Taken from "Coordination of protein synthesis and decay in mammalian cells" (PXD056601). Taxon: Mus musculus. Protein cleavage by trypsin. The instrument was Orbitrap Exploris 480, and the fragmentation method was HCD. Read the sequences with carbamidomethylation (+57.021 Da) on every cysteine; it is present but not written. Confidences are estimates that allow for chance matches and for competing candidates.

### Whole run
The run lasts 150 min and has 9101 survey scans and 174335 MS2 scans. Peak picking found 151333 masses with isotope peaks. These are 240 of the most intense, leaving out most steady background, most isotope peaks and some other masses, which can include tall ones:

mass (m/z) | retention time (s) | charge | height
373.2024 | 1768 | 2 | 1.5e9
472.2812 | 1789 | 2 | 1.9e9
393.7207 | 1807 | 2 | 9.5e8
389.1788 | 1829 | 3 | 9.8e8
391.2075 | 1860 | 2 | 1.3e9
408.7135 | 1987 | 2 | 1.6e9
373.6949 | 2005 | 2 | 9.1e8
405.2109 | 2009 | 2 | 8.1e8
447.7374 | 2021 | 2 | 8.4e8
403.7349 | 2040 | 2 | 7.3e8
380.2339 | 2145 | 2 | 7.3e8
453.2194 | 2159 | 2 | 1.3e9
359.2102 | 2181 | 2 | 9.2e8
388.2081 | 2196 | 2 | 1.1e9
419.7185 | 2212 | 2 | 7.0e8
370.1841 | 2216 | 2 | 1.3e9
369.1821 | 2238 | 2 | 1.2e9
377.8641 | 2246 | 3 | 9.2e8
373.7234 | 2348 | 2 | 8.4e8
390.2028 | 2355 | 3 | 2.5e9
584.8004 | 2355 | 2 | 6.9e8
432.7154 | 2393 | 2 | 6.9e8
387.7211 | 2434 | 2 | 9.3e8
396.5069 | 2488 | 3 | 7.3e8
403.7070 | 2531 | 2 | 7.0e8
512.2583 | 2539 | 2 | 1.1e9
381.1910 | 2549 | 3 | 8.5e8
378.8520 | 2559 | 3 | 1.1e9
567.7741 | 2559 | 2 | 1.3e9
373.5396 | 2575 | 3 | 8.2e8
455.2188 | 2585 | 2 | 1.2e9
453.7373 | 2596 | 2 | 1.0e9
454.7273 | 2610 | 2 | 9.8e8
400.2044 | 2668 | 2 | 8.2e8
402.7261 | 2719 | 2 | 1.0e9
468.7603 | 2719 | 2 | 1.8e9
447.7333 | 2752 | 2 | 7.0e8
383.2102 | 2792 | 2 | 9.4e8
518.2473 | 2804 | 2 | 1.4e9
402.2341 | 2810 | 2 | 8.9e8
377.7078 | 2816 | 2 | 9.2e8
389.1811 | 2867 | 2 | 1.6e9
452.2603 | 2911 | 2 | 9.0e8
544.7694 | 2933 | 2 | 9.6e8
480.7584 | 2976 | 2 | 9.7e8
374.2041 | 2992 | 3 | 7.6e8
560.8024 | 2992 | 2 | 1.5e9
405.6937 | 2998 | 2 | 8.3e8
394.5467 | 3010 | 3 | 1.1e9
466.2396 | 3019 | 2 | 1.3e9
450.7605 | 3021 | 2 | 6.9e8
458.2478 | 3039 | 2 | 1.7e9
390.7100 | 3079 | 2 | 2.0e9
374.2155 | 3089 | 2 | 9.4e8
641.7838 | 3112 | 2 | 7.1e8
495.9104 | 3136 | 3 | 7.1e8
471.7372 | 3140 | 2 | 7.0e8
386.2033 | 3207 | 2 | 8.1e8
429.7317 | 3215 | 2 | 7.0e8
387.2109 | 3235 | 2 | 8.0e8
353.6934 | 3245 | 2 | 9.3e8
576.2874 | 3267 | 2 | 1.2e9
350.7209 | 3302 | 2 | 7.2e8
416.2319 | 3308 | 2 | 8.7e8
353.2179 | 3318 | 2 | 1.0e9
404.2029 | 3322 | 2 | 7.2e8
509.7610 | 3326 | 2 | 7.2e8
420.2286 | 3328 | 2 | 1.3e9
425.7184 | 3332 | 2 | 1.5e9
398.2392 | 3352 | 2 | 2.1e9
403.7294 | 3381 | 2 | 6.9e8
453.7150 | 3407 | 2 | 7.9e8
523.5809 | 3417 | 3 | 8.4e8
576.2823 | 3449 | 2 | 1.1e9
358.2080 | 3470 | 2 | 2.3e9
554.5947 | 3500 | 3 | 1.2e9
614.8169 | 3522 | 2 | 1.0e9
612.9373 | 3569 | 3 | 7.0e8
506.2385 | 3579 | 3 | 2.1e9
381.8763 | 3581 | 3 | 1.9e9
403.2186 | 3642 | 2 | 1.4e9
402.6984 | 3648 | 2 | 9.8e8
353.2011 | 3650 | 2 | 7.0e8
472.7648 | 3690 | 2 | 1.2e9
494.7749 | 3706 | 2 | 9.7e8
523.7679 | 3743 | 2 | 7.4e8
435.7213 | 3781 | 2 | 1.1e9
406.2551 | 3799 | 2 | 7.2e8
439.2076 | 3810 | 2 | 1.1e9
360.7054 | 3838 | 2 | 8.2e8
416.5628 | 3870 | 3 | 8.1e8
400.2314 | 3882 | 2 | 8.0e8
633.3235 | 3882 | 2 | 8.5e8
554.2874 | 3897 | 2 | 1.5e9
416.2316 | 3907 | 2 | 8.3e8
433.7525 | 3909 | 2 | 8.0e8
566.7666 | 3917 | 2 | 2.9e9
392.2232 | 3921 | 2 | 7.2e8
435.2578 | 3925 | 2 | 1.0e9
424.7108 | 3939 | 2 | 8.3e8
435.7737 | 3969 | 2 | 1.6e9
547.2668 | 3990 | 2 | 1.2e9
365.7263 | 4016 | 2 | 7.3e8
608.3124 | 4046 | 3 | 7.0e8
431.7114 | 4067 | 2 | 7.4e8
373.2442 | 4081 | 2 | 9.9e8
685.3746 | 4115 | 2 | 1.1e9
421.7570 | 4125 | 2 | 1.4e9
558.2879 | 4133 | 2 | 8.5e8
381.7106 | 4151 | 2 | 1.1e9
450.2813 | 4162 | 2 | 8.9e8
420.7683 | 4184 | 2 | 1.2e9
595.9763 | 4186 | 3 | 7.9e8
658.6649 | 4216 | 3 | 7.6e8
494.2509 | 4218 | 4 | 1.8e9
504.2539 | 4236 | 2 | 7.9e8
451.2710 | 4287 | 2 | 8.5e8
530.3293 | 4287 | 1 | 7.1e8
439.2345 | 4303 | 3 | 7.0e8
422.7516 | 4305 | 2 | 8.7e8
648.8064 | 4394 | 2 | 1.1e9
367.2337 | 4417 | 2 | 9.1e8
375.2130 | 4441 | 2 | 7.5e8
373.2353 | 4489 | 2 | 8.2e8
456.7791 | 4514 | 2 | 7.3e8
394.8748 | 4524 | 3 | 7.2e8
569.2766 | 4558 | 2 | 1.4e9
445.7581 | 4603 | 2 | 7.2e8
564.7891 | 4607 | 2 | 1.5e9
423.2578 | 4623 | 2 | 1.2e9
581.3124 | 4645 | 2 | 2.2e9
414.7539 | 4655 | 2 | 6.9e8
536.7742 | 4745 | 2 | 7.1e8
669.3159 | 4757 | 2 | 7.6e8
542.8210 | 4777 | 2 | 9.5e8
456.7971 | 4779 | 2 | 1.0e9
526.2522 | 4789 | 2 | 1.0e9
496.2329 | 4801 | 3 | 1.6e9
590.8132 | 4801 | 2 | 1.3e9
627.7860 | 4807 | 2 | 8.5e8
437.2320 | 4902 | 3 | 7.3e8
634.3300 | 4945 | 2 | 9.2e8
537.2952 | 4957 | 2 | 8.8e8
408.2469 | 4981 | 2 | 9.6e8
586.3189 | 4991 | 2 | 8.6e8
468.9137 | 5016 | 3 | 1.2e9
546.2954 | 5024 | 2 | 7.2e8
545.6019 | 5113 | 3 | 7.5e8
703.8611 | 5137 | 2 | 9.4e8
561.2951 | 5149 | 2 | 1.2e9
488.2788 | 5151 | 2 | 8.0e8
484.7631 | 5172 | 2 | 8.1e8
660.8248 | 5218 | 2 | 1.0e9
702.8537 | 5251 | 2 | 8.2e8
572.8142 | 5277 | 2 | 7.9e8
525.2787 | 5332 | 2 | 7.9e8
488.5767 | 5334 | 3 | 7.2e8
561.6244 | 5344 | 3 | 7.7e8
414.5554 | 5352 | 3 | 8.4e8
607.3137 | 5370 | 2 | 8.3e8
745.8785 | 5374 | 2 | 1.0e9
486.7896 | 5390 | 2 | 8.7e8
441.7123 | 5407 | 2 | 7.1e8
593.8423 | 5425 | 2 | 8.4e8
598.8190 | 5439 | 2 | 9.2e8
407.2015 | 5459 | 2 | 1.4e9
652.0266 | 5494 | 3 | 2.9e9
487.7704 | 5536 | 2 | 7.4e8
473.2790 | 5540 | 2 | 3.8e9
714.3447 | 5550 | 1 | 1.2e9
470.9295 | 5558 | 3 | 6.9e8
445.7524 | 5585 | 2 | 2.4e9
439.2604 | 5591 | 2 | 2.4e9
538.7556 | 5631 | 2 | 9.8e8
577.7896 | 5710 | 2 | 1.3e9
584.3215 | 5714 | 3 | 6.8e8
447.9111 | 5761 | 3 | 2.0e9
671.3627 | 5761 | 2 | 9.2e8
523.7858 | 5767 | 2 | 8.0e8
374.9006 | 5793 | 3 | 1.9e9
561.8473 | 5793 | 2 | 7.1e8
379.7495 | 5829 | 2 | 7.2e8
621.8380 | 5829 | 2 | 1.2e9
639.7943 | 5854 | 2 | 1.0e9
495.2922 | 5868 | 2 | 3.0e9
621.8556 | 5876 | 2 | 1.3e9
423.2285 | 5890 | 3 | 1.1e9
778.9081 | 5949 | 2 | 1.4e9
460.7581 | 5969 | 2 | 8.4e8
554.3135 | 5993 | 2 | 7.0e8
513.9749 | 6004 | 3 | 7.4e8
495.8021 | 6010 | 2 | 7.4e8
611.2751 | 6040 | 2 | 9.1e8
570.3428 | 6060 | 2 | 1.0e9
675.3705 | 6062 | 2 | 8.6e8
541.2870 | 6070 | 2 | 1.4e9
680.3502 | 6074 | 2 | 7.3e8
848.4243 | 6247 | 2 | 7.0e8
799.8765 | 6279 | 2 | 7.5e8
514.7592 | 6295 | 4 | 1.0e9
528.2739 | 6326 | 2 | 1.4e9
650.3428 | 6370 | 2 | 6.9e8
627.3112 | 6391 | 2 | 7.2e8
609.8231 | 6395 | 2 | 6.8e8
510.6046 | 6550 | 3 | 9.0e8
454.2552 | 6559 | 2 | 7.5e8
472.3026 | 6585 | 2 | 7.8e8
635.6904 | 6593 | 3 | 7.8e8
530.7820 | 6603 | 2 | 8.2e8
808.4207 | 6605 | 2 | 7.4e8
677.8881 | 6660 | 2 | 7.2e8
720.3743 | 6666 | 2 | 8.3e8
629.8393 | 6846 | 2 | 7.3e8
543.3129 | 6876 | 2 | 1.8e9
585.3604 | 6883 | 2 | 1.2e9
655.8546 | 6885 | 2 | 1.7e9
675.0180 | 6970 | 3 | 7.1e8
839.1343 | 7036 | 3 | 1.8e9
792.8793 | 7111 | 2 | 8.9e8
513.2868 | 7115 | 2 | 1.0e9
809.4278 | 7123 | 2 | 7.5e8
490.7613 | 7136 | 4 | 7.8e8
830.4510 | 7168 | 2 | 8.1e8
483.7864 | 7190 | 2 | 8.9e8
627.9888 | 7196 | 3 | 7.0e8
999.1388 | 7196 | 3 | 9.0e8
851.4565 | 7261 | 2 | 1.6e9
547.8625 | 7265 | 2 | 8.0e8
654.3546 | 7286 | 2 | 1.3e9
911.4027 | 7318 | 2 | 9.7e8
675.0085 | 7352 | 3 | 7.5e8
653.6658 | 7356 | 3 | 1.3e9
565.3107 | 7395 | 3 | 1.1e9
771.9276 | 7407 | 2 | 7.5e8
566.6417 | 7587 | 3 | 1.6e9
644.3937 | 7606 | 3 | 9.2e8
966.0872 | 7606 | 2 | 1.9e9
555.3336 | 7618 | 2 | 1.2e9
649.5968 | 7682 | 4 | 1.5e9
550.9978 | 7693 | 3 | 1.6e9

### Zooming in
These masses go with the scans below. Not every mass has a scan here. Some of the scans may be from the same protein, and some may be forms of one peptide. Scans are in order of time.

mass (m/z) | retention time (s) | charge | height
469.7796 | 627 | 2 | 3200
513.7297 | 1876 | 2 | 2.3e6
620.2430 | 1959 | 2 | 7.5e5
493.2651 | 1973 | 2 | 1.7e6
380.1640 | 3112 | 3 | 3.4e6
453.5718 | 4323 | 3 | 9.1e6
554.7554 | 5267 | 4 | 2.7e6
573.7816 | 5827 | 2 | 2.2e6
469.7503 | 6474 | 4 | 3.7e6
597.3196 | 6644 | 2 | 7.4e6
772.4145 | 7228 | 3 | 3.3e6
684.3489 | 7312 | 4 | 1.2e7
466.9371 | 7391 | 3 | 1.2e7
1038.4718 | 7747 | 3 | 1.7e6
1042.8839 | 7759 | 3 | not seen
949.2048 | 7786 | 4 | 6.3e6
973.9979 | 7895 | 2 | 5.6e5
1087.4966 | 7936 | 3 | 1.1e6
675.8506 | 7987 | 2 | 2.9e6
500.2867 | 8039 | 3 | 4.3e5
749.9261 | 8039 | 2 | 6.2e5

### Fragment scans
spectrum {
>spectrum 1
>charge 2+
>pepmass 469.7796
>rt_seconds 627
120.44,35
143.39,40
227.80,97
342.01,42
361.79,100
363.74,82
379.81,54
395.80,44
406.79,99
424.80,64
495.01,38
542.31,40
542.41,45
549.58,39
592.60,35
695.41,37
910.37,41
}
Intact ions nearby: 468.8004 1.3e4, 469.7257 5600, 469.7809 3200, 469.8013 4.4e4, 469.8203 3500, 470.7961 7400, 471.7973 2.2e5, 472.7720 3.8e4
ID: RSGLQIHK
Est. probability: 0.50
Alternatives: none of these (0.50)
Protein: Predicted gene 14410 (Gm14410, A2ARW1), if the peptide is right
Peak assignments:
- 695.41: y6
- 542.31: b5

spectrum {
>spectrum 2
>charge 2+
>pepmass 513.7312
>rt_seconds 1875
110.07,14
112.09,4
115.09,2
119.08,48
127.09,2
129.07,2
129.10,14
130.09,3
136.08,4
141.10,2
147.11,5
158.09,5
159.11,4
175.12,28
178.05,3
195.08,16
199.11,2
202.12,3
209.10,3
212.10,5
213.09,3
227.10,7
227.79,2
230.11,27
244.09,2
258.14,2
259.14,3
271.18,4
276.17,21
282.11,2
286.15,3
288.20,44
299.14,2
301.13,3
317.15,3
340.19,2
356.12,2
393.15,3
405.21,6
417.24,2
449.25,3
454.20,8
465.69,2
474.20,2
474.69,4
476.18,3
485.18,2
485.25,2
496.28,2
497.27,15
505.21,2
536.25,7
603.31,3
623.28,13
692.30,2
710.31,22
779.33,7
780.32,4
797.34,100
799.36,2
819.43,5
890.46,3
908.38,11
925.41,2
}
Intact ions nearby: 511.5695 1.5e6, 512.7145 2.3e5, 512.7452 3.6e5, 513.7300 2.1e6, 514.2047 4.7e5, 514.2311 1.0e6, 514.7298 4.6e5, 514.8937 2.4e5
ID: TQSSSMETR
Est. probability: 0.99
Protein: Engulfment and cell motility protein 2 (Elmo2, Q8BHL5)
Peak assignments:
- 175.12: y1
- 276.17: y2
- 405.21: y3
- 536.25: y4
- 623.28: y5
- 710.31: y6
- 797.34: y7
- 925.41: y8
- 230.11: b2
- 317.15: b3
- 158.09: y1-NH3
- 259.14: y2-NH3
- 692.30: y6-H2O
- 779.33: y7-H2O
- 780.32: y7-NH3
- 908.38: y8-NH3
- 454.20: y8-H2O++
- 212.10: b2-H2O
- 213.09: b2-NH3
- 299.14: b3-H2O
- 202.12: a2
- 393.15: internal-SSSM
- 112.09: immonium R-NH3

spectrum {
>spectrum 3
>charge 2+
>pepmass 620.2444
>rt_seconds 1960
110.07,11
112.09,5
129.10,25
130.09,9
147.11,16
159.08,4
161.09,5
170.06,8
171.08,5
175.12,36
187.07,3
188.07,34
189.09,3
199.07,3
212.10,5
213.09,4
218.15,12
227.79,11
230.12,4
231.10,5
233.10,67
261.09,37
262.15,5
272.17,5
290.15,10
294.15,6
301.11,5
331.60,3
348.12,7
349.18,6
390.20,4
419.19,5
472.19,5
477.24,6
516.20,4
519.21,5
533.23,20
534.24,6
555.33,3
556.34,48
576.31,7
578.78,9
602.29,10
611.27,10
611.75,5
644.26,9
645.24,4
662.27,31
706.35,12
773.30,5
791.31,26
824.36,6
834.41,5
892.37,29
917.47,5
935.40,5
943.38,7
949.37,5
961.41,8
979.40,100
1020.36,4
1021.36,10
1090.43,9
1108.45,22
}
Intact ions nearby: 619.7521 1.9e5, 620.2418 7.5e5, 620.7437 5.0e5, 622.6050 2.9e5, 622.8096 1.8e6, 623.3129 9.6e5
ID: MESTEENEDR
Est. probability: 0.99
Protein: Protein PML (Pml, Q60953)
Peak assignments:
- 175.12: y1
- 290.15: y2
- 419.19: y3
- 533.23: y4
- 662.27: y5
- 791.31: y6
- 892.37: y7
- 979.40: y8
- 1108.45: y9
- 261.09: b2
- 348.12: b3
- 516.20: y4-NH3
- 644.26: y5-H2O
- 645.24: y5-NH3
- 773.30: y6-H2O
- 1090.43: y9-H2O
- 233.10: a2
- 161.09: internal-ST-CO
- 171.08: internal-ST-H2O
- 189.09: internal-ST
- 213.09: internal-TE-H2O
- 231.10: internal-TE
- 112.09: immonium R-NH3

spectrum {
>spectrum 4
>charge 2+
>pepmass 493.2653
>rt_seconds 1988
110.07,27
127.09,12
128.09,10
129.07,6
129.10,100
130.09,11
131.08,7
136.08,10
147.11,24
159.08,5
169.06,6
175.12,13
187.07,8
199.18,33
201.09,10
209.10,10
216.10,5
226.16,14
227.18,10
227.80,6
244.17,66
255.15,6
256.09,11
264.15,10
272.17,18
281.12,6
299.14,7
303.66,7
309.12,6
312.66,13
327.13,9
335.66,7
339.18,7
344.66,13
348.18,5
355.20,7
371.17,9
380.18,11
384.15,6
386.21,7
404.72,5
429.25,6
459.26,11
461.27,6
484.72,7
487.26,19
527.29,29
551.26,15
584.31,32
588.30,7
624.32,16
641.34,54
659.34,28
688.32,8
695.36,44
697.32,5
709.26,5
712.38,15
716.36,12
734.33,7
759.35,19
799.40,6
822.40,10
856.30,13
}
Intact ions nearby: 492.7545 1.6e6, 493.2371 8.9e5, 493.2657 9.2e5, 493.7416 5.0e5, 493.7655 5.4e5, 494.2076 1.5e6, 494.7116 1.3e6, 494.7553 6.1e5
ID: unknown
Some peaks fit a peptide that may have been co-isolated: EGSAGGPGTPR, 2+, precursor 493.23. Ions: y1 175.12, b2 187.07, y2 272.17, y5 527.29, y6 584.31, y7 641.34, y8 712.38, y9 799.40

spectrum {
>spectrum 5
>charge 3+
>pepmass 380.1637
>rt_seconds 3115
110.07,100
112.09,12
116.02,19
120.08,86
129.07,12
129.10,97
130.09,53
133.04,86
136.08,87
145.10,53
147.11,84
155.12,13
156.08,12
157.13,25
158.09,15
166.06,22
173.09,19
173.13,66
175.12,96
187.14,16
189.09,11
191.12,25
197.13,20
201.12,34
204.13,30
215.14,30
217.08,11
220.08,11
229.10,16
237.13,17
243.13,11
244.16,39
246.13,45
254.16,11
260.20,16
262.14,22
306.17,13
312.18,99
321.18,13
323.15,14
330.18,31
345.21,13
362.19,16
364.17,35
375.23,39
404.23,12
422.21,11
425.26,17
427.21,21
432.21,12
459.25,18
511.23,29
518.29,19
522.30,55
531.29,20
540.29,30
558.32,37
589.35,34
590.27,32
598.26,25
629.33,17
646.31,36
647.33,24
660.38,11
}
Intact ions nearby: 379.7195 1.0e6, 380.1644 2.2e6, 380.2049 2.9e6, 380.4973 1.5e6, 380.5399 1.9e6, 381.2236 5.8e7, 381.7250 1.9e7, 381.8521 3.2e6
ID: CLSGMYDHR
Est. probability: 0.95
Protein: Heterogeneous nuclear ribonucleoprotein F (Hnrnpf, Q9Z2X1)
Peak assignments:
- 175.12: y1
- 312.18: y2
- 427.21: y3
- 590.27: y4
- 158.09: y1-NH3
- 133.04: a1
- 246.13: a2
- 110.07: immonium H
- 112.09: immonium R-NH3
- 136.08: immonium Y

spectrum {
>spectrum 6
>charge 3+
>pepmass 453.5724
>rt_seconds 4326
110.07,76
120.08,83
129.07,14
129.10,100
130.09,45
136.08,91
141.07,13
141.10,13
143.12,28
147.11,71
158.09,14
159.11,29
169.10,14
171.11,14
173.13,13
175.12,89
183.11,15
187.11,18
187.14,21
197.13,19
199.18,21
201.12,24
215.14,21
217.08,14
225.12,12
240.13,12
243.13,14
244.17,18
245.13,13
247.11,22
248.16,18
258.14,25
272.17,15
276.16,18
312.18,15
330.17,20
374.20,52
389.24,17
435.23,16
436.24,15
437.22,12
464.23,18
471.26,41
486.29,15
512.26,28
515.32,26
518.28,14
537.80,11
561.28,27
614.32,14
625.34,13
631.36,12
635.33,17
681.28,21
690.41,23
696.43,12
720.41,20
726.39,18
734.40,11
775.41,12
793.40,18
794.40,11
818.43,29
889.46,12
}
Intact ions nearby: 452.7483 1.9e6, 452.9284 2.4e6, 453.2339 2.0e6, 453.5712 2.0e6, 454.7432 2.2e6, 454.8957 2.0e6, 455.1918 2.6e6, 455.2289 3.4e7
ID: LQEVYTLAEHR
Est. probability: 0.99
Protein: Importin-8 (Ipo8, Q7TMY7)
Peak assignments:
- 175.12: y1
- 312.18: y2
- 512.26: y4
- 625.34: y5
- 726.39: y6
- 889.46: y7
- 158.09: y1-NH3
- 614.32: y10-H2O++
- 225.12: b2-NH3
- 110.07: immonium H
- 136.08: immonium Y

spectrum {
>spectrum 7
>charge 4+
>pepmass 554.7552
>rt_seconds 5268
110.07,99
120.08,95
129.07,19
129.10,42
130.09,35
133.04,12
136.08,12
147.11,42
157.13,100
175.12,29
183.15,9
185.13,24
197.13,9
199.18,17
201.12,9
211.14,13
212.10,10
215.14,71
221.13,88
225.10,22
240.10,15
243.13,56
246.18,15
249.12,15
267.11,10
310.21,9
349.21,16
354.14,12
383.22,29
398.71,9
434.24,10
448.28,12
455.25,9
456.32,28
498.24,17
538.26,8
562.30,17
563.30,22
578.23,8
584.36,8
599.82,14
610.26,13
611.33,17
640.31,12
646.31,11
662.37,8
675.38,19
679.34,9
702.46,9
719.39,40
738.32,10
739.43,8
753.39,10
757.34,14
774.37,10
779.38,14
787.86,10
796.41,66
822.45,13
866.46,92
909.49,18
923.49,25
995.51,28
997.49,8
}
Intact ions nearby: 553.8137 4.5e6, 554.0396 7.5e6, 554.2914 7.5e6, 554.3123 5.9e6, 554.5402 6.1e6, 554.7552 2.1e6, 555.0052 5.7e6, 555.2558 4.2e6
ID: TFDSAHAQMCSAIGQLDHAR
Est. probability: 0.90
Protein: Protein PML (Pml, Q60953)
Peak assignments:
- 175.12: y1
- 383.22: y3
- 498.24: y4
- 611.33: y5
- 796.41: y7
- 398.71: y7++
- 909.49: y8
- 455.25: y8++
- 779.38: y14++
- 249.12: b2
- 221.13: a2
- 110.07: immonium H
- 120.08: immonium F
- 133.04: immonium C(cam)

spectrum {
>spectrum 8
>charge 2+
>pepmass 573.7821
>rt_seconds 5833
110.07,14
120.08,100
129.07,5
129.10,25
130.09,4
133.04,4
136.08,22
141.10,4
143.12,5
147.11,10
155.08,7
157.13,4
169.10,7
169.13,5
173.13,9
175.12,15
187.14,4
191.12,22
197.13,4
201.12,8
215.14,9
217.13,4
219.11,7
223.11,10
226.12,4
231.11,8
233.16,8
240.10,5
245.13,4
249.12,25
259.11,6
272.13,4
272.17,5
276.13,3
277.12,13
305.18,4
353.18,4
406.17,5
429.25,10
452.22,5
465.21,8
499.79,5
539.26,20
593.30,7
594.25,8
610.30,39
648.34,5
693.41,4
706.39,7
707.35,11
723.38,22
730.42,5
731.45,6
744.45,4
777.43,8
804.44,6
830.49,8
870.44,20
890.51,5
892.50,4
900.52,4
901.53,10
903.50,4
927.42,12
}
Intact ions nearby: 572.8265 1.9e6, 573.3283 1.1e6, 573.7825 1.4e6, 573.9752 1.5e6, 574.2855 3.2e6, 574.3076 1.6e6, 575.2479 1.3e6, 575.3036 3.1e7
ID: EFFLASYNR
Est. probability: 0.99
Protein: Tubulin--tyrosine ligase (Ttl, P38585)
Peak assignments:
- 175.12: y1
- 452.22: y3
- 539.26: y4
- 610.30: y5
- 723.38: y6
- 870.44: y7
- 277.12: b2
- 272.13: y2-NH3
- 259.11: b2-H2O
- 406.17: b3-H2O
- 249.12: a2
- 120.08: immonium F
- 136.08: immonium Y
Likely co-fragmented peptide: EQLAIAEFAR, 2+, precursor 574.31. Ions: y5 593.30, y6 706.39, y7 777.43, y8 890.51

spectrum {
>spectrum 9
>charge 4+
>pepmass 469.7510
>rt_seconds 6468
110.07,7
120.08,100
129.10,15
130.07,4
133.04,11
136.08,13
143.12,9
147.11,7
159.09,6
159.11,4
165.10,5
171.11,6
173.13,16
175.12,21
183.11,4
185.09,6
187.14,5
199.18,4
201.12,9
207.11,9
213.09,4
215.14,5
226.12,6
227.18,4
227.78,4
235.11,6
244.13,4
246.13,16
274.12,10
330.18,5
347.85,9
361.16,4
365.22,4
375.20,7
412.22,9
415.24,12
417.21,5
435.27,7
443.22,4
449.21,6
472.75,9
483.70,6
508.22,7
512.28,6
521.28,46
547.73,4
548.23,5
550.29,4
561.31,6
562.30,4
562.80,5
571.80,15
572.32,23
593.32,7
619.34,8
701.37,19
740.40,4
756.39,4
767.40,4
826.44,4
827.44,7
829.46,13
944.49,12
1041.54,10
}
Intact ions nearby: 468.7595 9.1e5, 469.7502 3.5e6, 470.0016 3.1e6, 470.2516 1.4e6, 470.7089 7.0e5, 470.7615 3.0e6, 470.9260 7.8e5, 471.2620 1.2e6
ID: FSLCILTPDKEHFIR
Est. probability: 0.99
Protein: Myosin phosphatase Rho-interacting protein (Mprip, P97434)
Peak assignments:
- 175.12: y1
- 435.27: y3
- 572.32: y4
- 701.37: y5
- 829.46: y6
- 415.24: y6++
- 944.49: y7
- 472.75: y7++
- 1041.54: y8
- 521.28: y8++
- 347.85: y8+++
- 571.80: y9++
- 235.11: b2
- 508.22: b4
- 562.80: y9-H2O++
- 619.34: y10-H2O++
- 330.18: b3-H2O
- 207.11: a2
- 173.13: internal-SL-CO
- 183.11: internal-SL-H2O
- 185.09: internal-PD-CO
- 187.14: internal-LT-CO
- 199.18: internal-IL-CO
- 201.12: internal-SL
- 213.09: internal-PD
- 215.14: internal-LT
- 227.18: internal-IL
- 244.13: internal-DK
- 246.13: internal-LC-CO
- 274.12: internal-LC
- 361.16: internal-SLC
- 110.07: immonium H
- 120.08: immonium F
- 133.04: immonium C(cam)

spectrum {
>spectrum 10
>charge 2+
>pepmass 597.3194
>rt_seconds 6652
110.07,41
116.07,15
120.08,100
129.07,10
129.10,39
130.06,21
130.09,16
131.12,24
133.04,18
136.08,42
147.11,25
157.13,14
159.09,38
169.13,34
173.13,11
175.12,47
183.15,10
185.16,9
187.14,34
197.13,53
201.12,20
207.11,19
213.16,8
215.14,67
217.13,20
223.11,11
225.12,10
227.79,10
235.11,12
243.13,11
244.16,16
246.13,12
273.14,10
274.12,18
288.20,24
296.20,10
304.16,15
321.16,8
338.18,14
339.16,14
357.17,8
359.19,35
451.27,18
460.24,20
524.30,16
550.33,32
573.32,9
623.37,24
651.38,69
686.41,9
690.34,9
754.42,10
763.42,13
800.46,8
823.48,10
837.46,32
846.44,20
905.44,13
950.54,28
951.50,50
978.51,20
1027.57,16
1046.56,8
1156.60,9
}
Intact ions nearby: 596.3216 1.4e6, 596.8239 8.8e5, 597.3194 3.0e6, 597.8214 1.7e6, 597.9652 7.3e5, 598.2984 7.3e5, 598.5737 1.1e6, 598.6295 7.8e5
Compared with scan 9, the neutral mass is about 682.35 Da lighter. Shared peaks include scan 9's b2. Moved by the same mass: scan 9's y6 to 147.11 (y1 here), y8 to 359.19 (y3 here).
ID: FSLCILTPDK
Est. probability: 0.90
Protein: Myosin phosphatase Rho-interacting protein (Mprip, P97434)
Peak assignments:
- 147.11: y1
- 359.19: y3
- 460.24: y4
- 573.32: y5
- 686.41: y6
- 846.44: y7
- 1046.56: y9
- 235.11: b2
- 129.10: y1-H2O
- 130.09: y1-NH3
- 207.11: a2
- 120.08: immonium F
- 133.04: immonium C(cam)

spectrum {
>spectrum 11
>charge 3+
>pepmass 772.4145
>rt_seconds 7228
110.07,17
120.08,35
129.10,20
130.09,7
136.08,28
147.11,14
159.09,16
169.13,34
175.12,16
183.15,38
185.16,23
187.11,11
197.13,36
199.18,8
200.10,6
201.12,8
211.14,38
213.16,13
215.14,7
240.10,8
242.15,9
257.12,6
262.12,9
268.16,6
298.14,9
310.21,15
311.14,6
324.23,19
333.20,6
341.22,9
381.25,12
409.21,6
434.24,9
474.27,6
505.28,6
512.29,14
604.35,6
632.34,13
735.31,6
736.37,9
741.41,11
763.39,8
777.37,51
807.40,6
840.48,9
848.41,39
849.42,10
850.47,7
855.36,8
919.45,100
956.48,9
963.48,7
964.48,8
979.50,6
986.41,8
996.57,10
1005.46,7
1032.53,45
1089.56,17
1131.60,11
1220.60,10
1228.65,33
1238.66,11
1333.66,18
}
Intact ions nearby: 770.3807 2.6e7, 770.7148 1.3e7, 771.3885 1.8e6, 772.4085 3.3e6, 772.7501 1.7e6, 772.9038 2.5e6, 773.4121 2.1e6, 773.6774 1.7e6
ID: VLQQAFNYLNQGVVHAVTWK
Est. probability: 0.99
Protein: Importin-8 (Ipo8, Q7TMY7)
Peak assignments:
- 147.11: y1
- 333.20: y2
- 434.24: y3
- 604.35: y5
- 741.41: y6
- 840.48: y7
- 996.57: y9
- 1238.66: y11
- 213.16: b2
- 341.22: b3
- 964.48: b8
- 129.10: y1-H2O
- 130.09: y1-NH3
- 979.50: y17-NH3++
- 185.16: a2
- 110.07: immonium H
- 120.08: immonium F
- 136.08: immonium Y
- 159.09: immonium W

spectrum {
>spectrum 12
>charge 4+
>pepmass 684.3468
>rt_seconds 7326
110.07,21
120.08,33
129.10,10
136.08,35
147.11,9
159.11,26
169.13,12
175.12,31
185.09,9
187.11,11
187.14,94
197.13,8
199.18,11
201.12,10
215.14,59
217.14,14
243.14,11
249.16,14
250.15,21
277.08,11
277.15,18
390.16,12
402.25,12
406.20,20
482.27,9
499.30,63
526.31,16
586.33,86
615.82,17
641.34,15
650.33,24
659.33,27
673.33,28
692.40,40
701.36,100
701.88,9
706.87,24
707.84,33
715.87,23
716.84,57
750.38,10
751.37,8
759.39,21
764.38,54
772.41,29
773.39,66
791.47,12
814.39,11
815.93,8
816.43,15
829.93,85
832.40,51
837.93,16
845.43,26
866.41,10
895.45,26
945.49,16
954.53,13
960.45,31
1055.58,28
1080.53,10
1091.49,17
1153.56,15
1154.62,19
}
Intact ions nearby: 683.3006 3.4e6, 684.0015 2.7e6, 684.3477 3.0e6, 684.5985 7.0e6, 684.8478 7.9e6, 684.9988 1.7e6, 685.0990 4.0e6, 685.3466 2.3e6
ID: DPGEVRPDITHQSLLMLMDSPLNR
Est. probability: 0.99
Protein: Ribosomal RNA small subunit methyltransferase NEP1 (Emg1, O35130)
Peak assignments:
- 175.12: y1
- 402.25: y3
- 499.30: y4
- 250.15: y4++
- 586.33: y5
- 701.36: y6
- 832.40: y7
- 945.49: y8
- 759.39: y13++
- 751.37: b7
- 866.41: b8
- 1080.53: b10
- 673.33: b12++
- 716.84: b13++
- 773.39: b14++
- 829.93: b15++
- 895.45: b16++
- 482.27: y4-NH3
- 814.39: y7-H2O
- 750.38: y13-H2O++
- 707.84: b13-H2O++
- 764.38: b14-H2O++
- 185.09: a2
- 187.14: internal-IT-CO
- 197.13: internal-IT-H2O
- 201.12: internal-SL
- 215.14: internal-IT
- 110.07: immonium H

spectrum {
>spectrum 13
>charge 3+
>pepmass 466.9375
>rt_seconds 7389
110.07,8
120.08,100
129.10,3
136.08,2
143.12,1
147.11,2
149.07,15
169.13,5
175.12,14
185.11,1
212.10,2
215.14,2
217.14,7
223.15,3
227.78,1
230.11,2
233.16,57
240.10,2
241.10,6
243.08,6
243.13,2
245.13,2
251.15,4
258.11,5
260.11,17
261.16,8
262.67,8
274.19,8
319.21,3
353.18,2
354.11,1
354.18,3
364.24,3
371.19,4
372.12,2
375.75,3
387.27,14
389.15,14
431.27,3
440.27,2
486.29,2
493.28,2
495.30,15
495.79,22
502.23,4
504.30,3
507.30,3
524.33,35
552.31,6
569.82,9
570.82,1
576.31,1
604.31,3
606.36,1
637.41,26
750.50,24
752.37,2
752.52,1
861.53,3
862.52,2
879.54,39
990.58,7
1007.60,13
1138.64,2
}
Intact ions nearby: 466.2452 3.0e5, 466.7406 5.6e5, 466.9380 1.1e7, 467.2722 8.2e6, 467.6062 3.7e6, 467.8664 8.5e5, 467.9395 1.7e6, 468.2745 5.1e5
ID: FIMQELLHIVR
Est. probability: 0.99
Protein: Importin-8 (Ipo8, Q7TMY7)
Peak assignments:
- 175.12: y1
- 274.19: y2
- 387.27: y3
- 524.33: y4
- 262.67: y4++
- 637.41: y5
- 319.21: y5++
- 750.50: y6
- 375.75: y6++
- 879.54: y7
- 440.27: y7++
- 1007.60: y8
- 504.30: y8++
- 1138.64: y9
- 569.82: y9++
- 261.16: b2
- 507.30: y4-NH3
- 861.53: y7-H2O
- 862.52: y7-NH3
- 431.27: y7-H2O++
- 990.58: y8-NH3
- 495.30: y8-H2O++
- 495.79: y8-NH3++
- 233.16: a2
- 215.14: internal-EL-CO
- 217.14: internal-IM-CO
- 223.15: internal-LH-CO
- 230.11: internal-QE-CO
- 240.10: internal-QE-H2O
- 243.13: internal-EL
- 245.13: internal-IM
- 251.15: internal-LH
- 258.11: internal-QE
- 260.11: internal-MQ
- 353.18: internal-QEL-H2O
- 364.24: internal-LLH
- 371.19: internal-QEL
- 389.15: internal-MQE
- 493.28: internal-ELLH
- 502.23: internal-IMQE
- 110.07: immonium H
- 120.08: immonium F

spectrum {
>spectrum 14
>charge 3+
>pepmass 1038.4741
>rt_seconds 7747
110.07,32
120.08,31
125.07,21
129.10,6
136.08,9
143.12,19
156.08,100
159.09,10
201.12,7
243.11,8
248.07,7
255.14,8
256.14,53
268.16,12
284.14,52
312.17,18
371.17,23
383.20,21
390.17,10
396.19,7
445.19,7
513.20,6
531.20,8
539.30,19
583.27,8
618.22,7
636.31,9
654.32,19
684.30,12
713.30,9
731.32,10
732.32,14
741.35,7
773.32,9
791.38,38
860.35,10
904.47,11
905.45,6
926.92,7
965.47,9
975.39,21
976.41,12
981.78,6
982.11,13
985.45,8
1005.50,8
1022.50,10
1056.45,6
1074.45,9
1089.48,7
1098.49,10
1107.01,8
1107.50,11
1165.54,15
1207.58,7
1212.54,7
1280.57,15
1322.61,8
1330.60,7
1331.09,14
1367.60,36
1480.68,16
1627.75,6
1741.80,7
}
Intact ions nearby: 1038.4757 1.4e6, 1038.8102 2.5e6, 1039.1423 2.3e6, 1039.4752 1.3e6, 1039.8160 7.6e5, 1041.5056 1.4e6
ID: GLPWSCSIEDVQNFLSDCTIHDGVAGVH
Est. probability: 0.99
Protein: Heterogeneous nuclear ribonucleoprotein F (Hnrnpf, Q9Z2X1)
Peak assignments:
- 156.08: y1
- 255.14: y2
- 312.17: y3
- 383.20: y4
- 539.30: y6
- 654.32: y7
- 791.38: y8
- 396.19: y8++
- 904.47: y9
- 1005.50: y10
- 1165.54: y11
- 583.27: y11++
- 1280.57: y12
- 1367.60: y13
- 684.30: y13++
- 1480.68: y14
- 1627.75: y15
- 1741.80: y16
- 1107.01: y20++
- 1330.60: y24++
- 981.78: y26+++
- 268.16: b3
- 636.31: y7-H2O
- 926.92: y17-NH3++
- 1098.49: y20-NH3++
- 143.12: a2
- 201.12: internal-SI
- 243.11: internal-QN
- 248.07: internal-SC
- 256.14: internal-PW-CO
- 284.14: internal-PW
- 371.17: internal-PWS
- 445.19: internal-SIED
- 531.20: internal-PWSC
- 731.32: internal-PWSCSI
- 110.07: immonium H
- 120.08: immonium F
- 159.09: immonium W
- 982.11: y26+++ isotope
- 1331.09: y24++ isotope

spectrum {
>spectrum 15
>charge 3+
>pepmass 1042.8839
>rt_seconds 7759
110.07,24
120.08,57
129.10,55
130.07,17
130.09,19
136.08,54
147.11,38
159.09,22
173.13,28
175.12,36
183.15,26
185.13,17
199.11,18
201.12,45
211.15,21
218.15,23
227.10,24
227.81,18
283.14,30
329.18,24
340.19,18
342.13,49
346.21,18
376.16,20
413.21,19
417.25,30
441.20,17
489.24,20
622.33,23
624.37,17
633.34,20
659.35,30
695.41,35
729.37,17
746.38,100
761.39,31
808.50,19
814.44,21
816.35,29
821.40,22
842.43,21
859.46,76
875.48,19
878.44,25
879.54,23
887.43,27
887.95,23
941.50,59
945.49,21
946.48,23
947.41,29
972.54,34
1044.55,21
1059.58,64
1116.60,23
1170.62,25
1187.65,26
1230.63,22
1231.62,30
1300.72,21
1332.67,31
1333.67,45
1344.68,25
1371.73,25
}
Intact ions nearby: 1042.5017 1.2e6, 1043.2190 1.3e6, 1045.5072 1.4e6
ID: SLIEDEEMPVKVEAALALQSLISNQAQAK picked at isotope +1
Est. probability: 0.99
Protein: Importin-8 (Ipo8, Q7TMY7)
Peak assignments:
- 147.11: y1
- 218.15: y2
- 346.21: y3
- 417.25: y4
- 659.35: y6
- 746.38: y7
- 859.46: y8
- 972.54: y9
- 1059.58: y10
- 1187.65: y11
- 1300.72: y12
- 1371.73: y13
- 201.12: b2
- 816.35: b7
- 947.41: b8
- 821.40: b15++
- 129.10: y1-H2O
- 130.09: y1-NH3
- 329.18: y3-NH3
- 729.37: y7-NH3
- 842.43: y8-NH3
- 1170.62: y11-NH3
- 1333.67: y25-NH3++
- 173.13: a2
- 185.13: internal-AL
- 624.37: internal-PVKVEA

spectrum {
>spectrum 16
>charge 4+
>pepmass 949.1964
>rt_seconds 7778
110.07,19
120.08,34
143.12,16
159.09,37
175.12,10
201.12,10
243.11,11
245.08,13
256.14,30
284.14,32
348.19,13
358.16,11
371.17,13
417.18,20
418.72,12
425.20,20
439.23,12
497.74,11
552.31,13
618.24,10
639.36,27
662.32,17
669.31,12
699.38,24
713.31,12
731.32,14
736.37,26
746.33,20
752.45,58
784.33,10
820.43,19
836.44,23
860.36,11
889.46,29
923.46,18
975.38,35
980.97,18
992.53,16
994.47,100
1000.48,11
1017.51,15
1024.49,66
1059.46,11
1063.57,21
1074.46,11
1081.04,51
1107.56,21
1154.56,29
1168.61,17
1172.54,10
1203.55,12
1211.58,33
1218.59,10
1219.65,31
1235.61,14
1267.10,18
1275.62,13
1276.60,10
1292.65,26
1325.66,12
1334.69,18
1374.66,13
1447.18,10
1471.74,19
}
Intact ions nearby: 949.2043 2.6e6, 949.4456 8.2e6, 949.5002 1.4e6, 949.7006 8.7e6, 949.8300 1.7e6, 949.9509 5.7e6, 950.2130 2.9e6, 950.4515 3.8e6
Relative to scan 14, the neutral mass is about 680.36 Da heavier. Shifted by that mass: that scan's y1 to 836.44 (y6 here), y3 to 992.53 (y8 here), y4 to 1063.57 (y9 here), y6 to 1219.65 (y11 here), y7 to 1334.69 (y12 here).
ID: GLPWSCSIEDVQNFLSDCTIHDGVAGVHFIYTR
Est. probability: 0.99
Protein: Heterogeneous nuclear ribonucleoprotein F (Hnrnpf, Q9Z2X1)
Peak assignments:
- 175.12: y1
- 439.23: y3
- 552.31: y4
- 699.38: y5
- 836.44: y6
- 418.72: y6++
- 992.53: y8
- 1063.57: y9
- 1219.65: y11
- 1334.69: y12
- 1471.74: y13
- 736.37: y13++
- 923.46: y16++
- 980.97: y17++
- 1024.49: y18++
- 1081.04: y19++
- 1154.56: y20++
- 1211.58: y21++
- 1275.62: y22++
- 1447.18: y25++
- 1267.10: y22-NH3++
- 143.12: a2
- 201.12: internal-SI
- 243.11: internal-QN
- 245.08: internal-ED
- 256.14: internal-PW-CO
- 284.14: internal-PW
- 358.16: internal-IED
- 371.17: internal-PWS
- 731.32: internal-PWSCSI
- 110.07: immonium H
- 120.08: immonium F
- 159.09: immonium W

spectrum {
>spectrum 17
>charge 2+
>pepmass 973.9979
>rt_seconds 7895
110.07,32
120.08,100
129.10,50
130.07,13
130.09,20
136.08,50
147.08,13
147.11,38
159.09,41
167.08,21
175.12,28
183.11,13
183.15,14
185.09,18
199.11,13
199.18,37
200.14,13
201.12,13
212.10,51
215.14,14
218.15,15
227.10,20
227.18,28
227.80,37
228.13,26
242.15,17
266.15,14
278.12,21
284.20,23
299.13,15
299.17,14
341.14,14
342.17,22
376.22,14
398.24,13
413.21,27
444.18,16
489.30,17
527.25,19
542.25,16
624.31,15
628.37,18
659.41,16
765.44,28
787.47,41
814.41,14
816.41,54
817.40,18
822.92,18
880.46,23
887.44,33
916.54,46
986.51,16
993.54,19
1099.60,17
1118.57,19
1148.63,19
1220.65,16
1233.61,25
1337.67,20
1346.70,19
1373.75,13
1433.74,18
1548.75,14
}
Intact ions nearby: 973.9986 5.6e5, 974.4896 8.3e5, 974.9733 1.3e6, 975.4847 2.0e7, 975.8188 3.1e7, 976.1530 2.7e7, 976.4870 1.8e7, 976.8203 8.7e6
ID: DAAWYQLLVAPLSEDQK
Est. probability: 0.90
Protein: Importin-8 (Ipo8, Q7TMY7)
Peak assignments:
- 147.11: y1
- 816.41: y7
- 887.44: y8
- 986.51: y9
- 1099.60: y10
- 444.18: b4
- 129.10: y1-H2O
- 130.09: y1-NH3
- 136.08: immonium Y
- 159.09: immonium W

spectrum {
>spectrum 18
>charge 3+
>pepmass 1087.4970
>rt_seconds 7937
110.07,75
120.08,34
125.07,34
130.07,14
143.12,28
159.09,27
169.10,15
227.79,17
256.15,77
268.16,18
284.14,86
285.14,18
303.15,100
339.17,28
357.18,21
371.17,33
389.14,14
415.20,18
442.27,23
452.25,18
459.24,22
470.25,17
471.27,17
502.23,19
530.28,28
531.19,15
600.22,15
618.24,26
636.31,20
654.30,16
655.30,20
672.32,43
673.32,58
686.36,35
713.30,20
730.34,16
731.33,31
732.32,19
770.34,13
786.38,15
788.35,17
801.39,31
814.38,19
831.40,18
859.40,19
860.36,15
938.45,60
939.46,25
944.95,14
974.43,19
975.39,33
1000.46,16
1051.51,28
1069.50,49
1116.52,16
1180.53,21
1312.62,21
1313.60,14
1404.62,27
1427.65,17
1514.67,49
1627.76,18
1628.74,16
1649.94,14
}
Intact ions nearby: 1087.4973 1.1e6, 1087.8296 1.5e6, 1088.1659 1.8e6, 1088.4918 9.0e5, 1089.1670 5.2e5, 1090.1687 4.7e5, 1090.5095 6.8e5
Against scan 14, this peptide measures about 147.07 Da heavier. The peaks in common include that scan's b3. Shifted by that mass: scan 14's y1 to 303.15 (y2 here), y3 to 459.24 (y4 here), y4 to 530.28 (y5 here), y6 to 686.36 (y7 here), y7 to 801.39 (y8 here).
ID: GLPWSCSIEDVQNFLSDCTIHDGVAGVHF
Est. probability: 0.99
Protein: Heterogeneous nuclear ribonucleoprotein F (Hnrnpf, Q9Z2X1)
Peak assignments:
- 303.15: y2
- 459.24: y4
- 530.28: y5
- 686.36: y7
- 801.39: y8
- 938.45: y9
- 1051.51: y10
- 1312.62: y12
- 1427.65: y13
- 1514.67: y14
- 1627.76: y15
- 814.38: y15++
- 944.95: y17++
- 1180.53: y21++
- 268.16: b3
- 788.35: b7
- 285.14: y2-H2O
- 1000.46: y18-NH3++
- 770.34: b7-H2O
- 143.12: a2
- 371.17: internal-PWS
- 110.07: immonium H
- 120.08: immonium F
- 159.09: immonium W

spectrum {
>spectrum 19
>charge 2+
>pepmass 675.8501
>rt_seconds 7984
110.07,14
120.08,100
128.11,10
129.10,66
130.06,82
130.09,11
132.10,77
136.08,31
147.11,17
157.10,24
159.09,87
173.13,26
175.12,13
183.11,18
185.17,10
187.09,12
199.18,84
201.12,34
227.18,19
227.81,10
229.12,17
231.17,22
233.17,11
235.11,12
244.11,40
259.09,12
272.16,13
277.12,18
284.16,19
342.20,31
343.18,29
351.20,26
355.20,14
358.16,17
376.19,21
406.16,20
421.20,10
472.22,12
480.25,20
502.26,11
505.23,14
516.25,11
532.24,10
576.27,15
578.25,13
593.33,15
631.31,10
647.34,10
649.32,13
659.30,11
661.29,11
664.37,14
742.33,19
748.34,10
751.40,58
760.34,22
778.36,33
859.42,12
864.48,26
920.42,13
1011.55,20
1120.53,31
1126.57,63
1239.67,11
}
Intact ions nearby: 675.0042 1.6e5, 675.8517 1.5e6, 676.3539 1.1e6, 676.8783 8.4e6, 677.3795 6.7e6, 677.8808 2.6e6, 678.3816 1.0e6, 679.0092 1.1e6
ID: VTTAFEEVWGVI
Est. probability: 0.90
Protein: Ribosomal RNA small subunit methyltransferase NEP1 (Emg1, O35130)
Peak assignments:
- 132.10: y1
- 231.17: y2
- 201.12: b2
- 649.32: b6
- 778.36: b7
- 1120.53: b10
- 183.11: b2-H2O
- 284.16: b3-H2O
- 355.20: b4-H2O
- 502.26: b5-H2O
- 631.31: b6-H2O
- 760.34: b7-H2O
- 859.42: b8-H2O
- 173.13: a2
- 343.18: internal-VWG
- 358.16: internal-EEV
- 406.16: internal-FEE
- 421.20: internal-TTAF
- 472.22: internal-EVWG
- 505.23: internal-FEEV
- 120.08: immonium F
- 159.09: immonium W

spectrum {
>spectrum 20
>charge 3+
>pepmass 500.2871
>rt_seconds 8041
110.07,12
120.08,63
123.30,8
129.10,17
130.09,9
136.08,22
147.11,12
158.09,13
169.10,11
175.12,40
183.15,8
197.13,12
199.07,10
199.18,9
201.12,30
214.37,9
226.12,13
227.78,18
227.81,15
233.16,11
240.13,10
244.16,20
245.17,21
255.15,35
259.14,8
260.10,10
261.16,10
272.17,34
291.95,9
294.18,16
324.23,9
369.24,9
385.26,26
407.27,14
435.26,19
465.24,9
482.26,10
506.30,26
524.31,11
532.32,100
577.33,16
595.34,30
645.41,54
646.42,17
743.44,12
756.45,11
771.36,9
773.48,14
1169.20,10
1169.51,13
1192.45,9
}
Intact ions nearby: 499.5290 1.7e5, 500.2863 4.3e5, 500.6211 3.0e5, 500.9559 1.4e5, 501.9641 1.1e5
ID: EPLLAAMQIFLPR
Est. probability: 0.99
Protein: Importin-8 (Ipo8, Q7TMY7)
Peak assignments:
- 175.12: y1
- 272.17: y2
- 385.26: y3
- 532.32: y4
- 645.41: y5
- 524.31: b5
- 595.34: b6
- 158.09: y1-NH3
- 255.15: y2-NH3
- 756.45: y6-NH3
- 435.26: b4-H2O
- 506.30: b5-H2O
- 577.33: b6-H2O
- 233.16: internal-IF-CO
- 261.16: internal-IF
- 324.23: internal-PLL
- 120.08: immonium F

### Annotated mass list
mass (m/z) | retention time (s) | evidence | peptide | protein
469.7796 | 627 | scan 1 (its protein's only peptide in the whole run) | RSGLQIHK (uncertain) | Predicted gene 14410 (A2ARW1), if the peptide is right (rests on one peptide)
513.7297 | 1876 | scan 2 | TQSSSMETR | Elmo2
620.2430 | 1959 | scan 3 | MESTEENEDR | Pml
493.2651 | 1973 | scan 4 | unlabelled | -
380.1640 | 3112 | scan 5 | CLSGMYDHR | Hnrnpf
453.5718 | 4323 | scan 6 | LQEVYTLAEHR | Ipo8
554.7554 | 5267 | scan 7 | TFDSAHAQMCSAIGQLDHAR | Pml
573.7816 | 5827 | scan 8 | EFFLASYNR | Ttl
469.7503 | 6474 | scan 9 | FSLCILTPDKEHFIR | Mprip
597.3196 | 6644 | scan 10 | FSLCILTPDK | Mprip
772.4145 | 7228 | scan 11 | VLQQAFNYLNQGVVHAVTWK | Ipo8
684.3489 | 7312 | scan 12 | DPGEVRPDITHQSLLMLMDSPLNR | Emg1
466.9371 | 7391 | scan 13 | FIMQELLHIVR | Ipo8
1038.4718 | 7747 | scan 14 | GLPWSCSIEDVQNFLSDCTIHDGVAGVH | Hnrnpf
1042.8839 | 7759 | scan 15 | SLIEDEEMPVKVEAALALQSLISNQAQAK picked at isotope +1 | Ipo8
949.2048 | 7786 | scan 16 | GLPWSCSIEDVQNFLSDCTIHDGVAGVHFIYTR | Hnrnpf
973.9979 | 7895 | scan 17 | DAAWYQLLVAPLSEDQK | Ipo8
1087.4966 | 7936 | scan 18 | GLPWSCSIEDVQNFLSDCTIHDGVAGVHF | Hnrnpf
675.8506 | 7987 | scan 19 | VTTAFEEVWGVI | Emg1
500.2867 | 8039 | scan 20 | EPLLAAMQIFLPR | Ipo8
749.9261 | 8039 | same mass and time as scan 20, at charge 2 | EPLLAAMQIFLPR | Ipo8

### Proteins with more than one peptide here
- Scans 3 and 7: 2 peptides of Protein PML (Pml, Q60953). These scans cover residues 257-276 and 501-510 of its 885 residues.
- Scans 5, 14, 16 and 18: 4 peptides of Heterogeneous nuclear ribonucleoprotein F (Hnrnpf, Q9Z2X1). These scans cover residues 17-49 and 267-275 of its 415 residues.
- Scans 6, 11, 13, 15, 17 and 20: 6 peptides of Importin-8 (Ipo8, Q7TMY7). These scans cover residues 169-181, 322-341, 505-533, 542-552, 971-987 and 990-1000 of its 1010 residues.
- Scans 9 and 10: 2 peptides of Myosin phosphatase Rho-interacting protein (Mprip, P97434). These scans cover residues 117-131 of its 1024 residues.
- Scans 12 and 19: 2 peptides of Ribosomal RNA small subunit methyltransferase NEP1 (Emg1, O35130). These scans cover residues 79-102 and 233-244 of its 244 residues.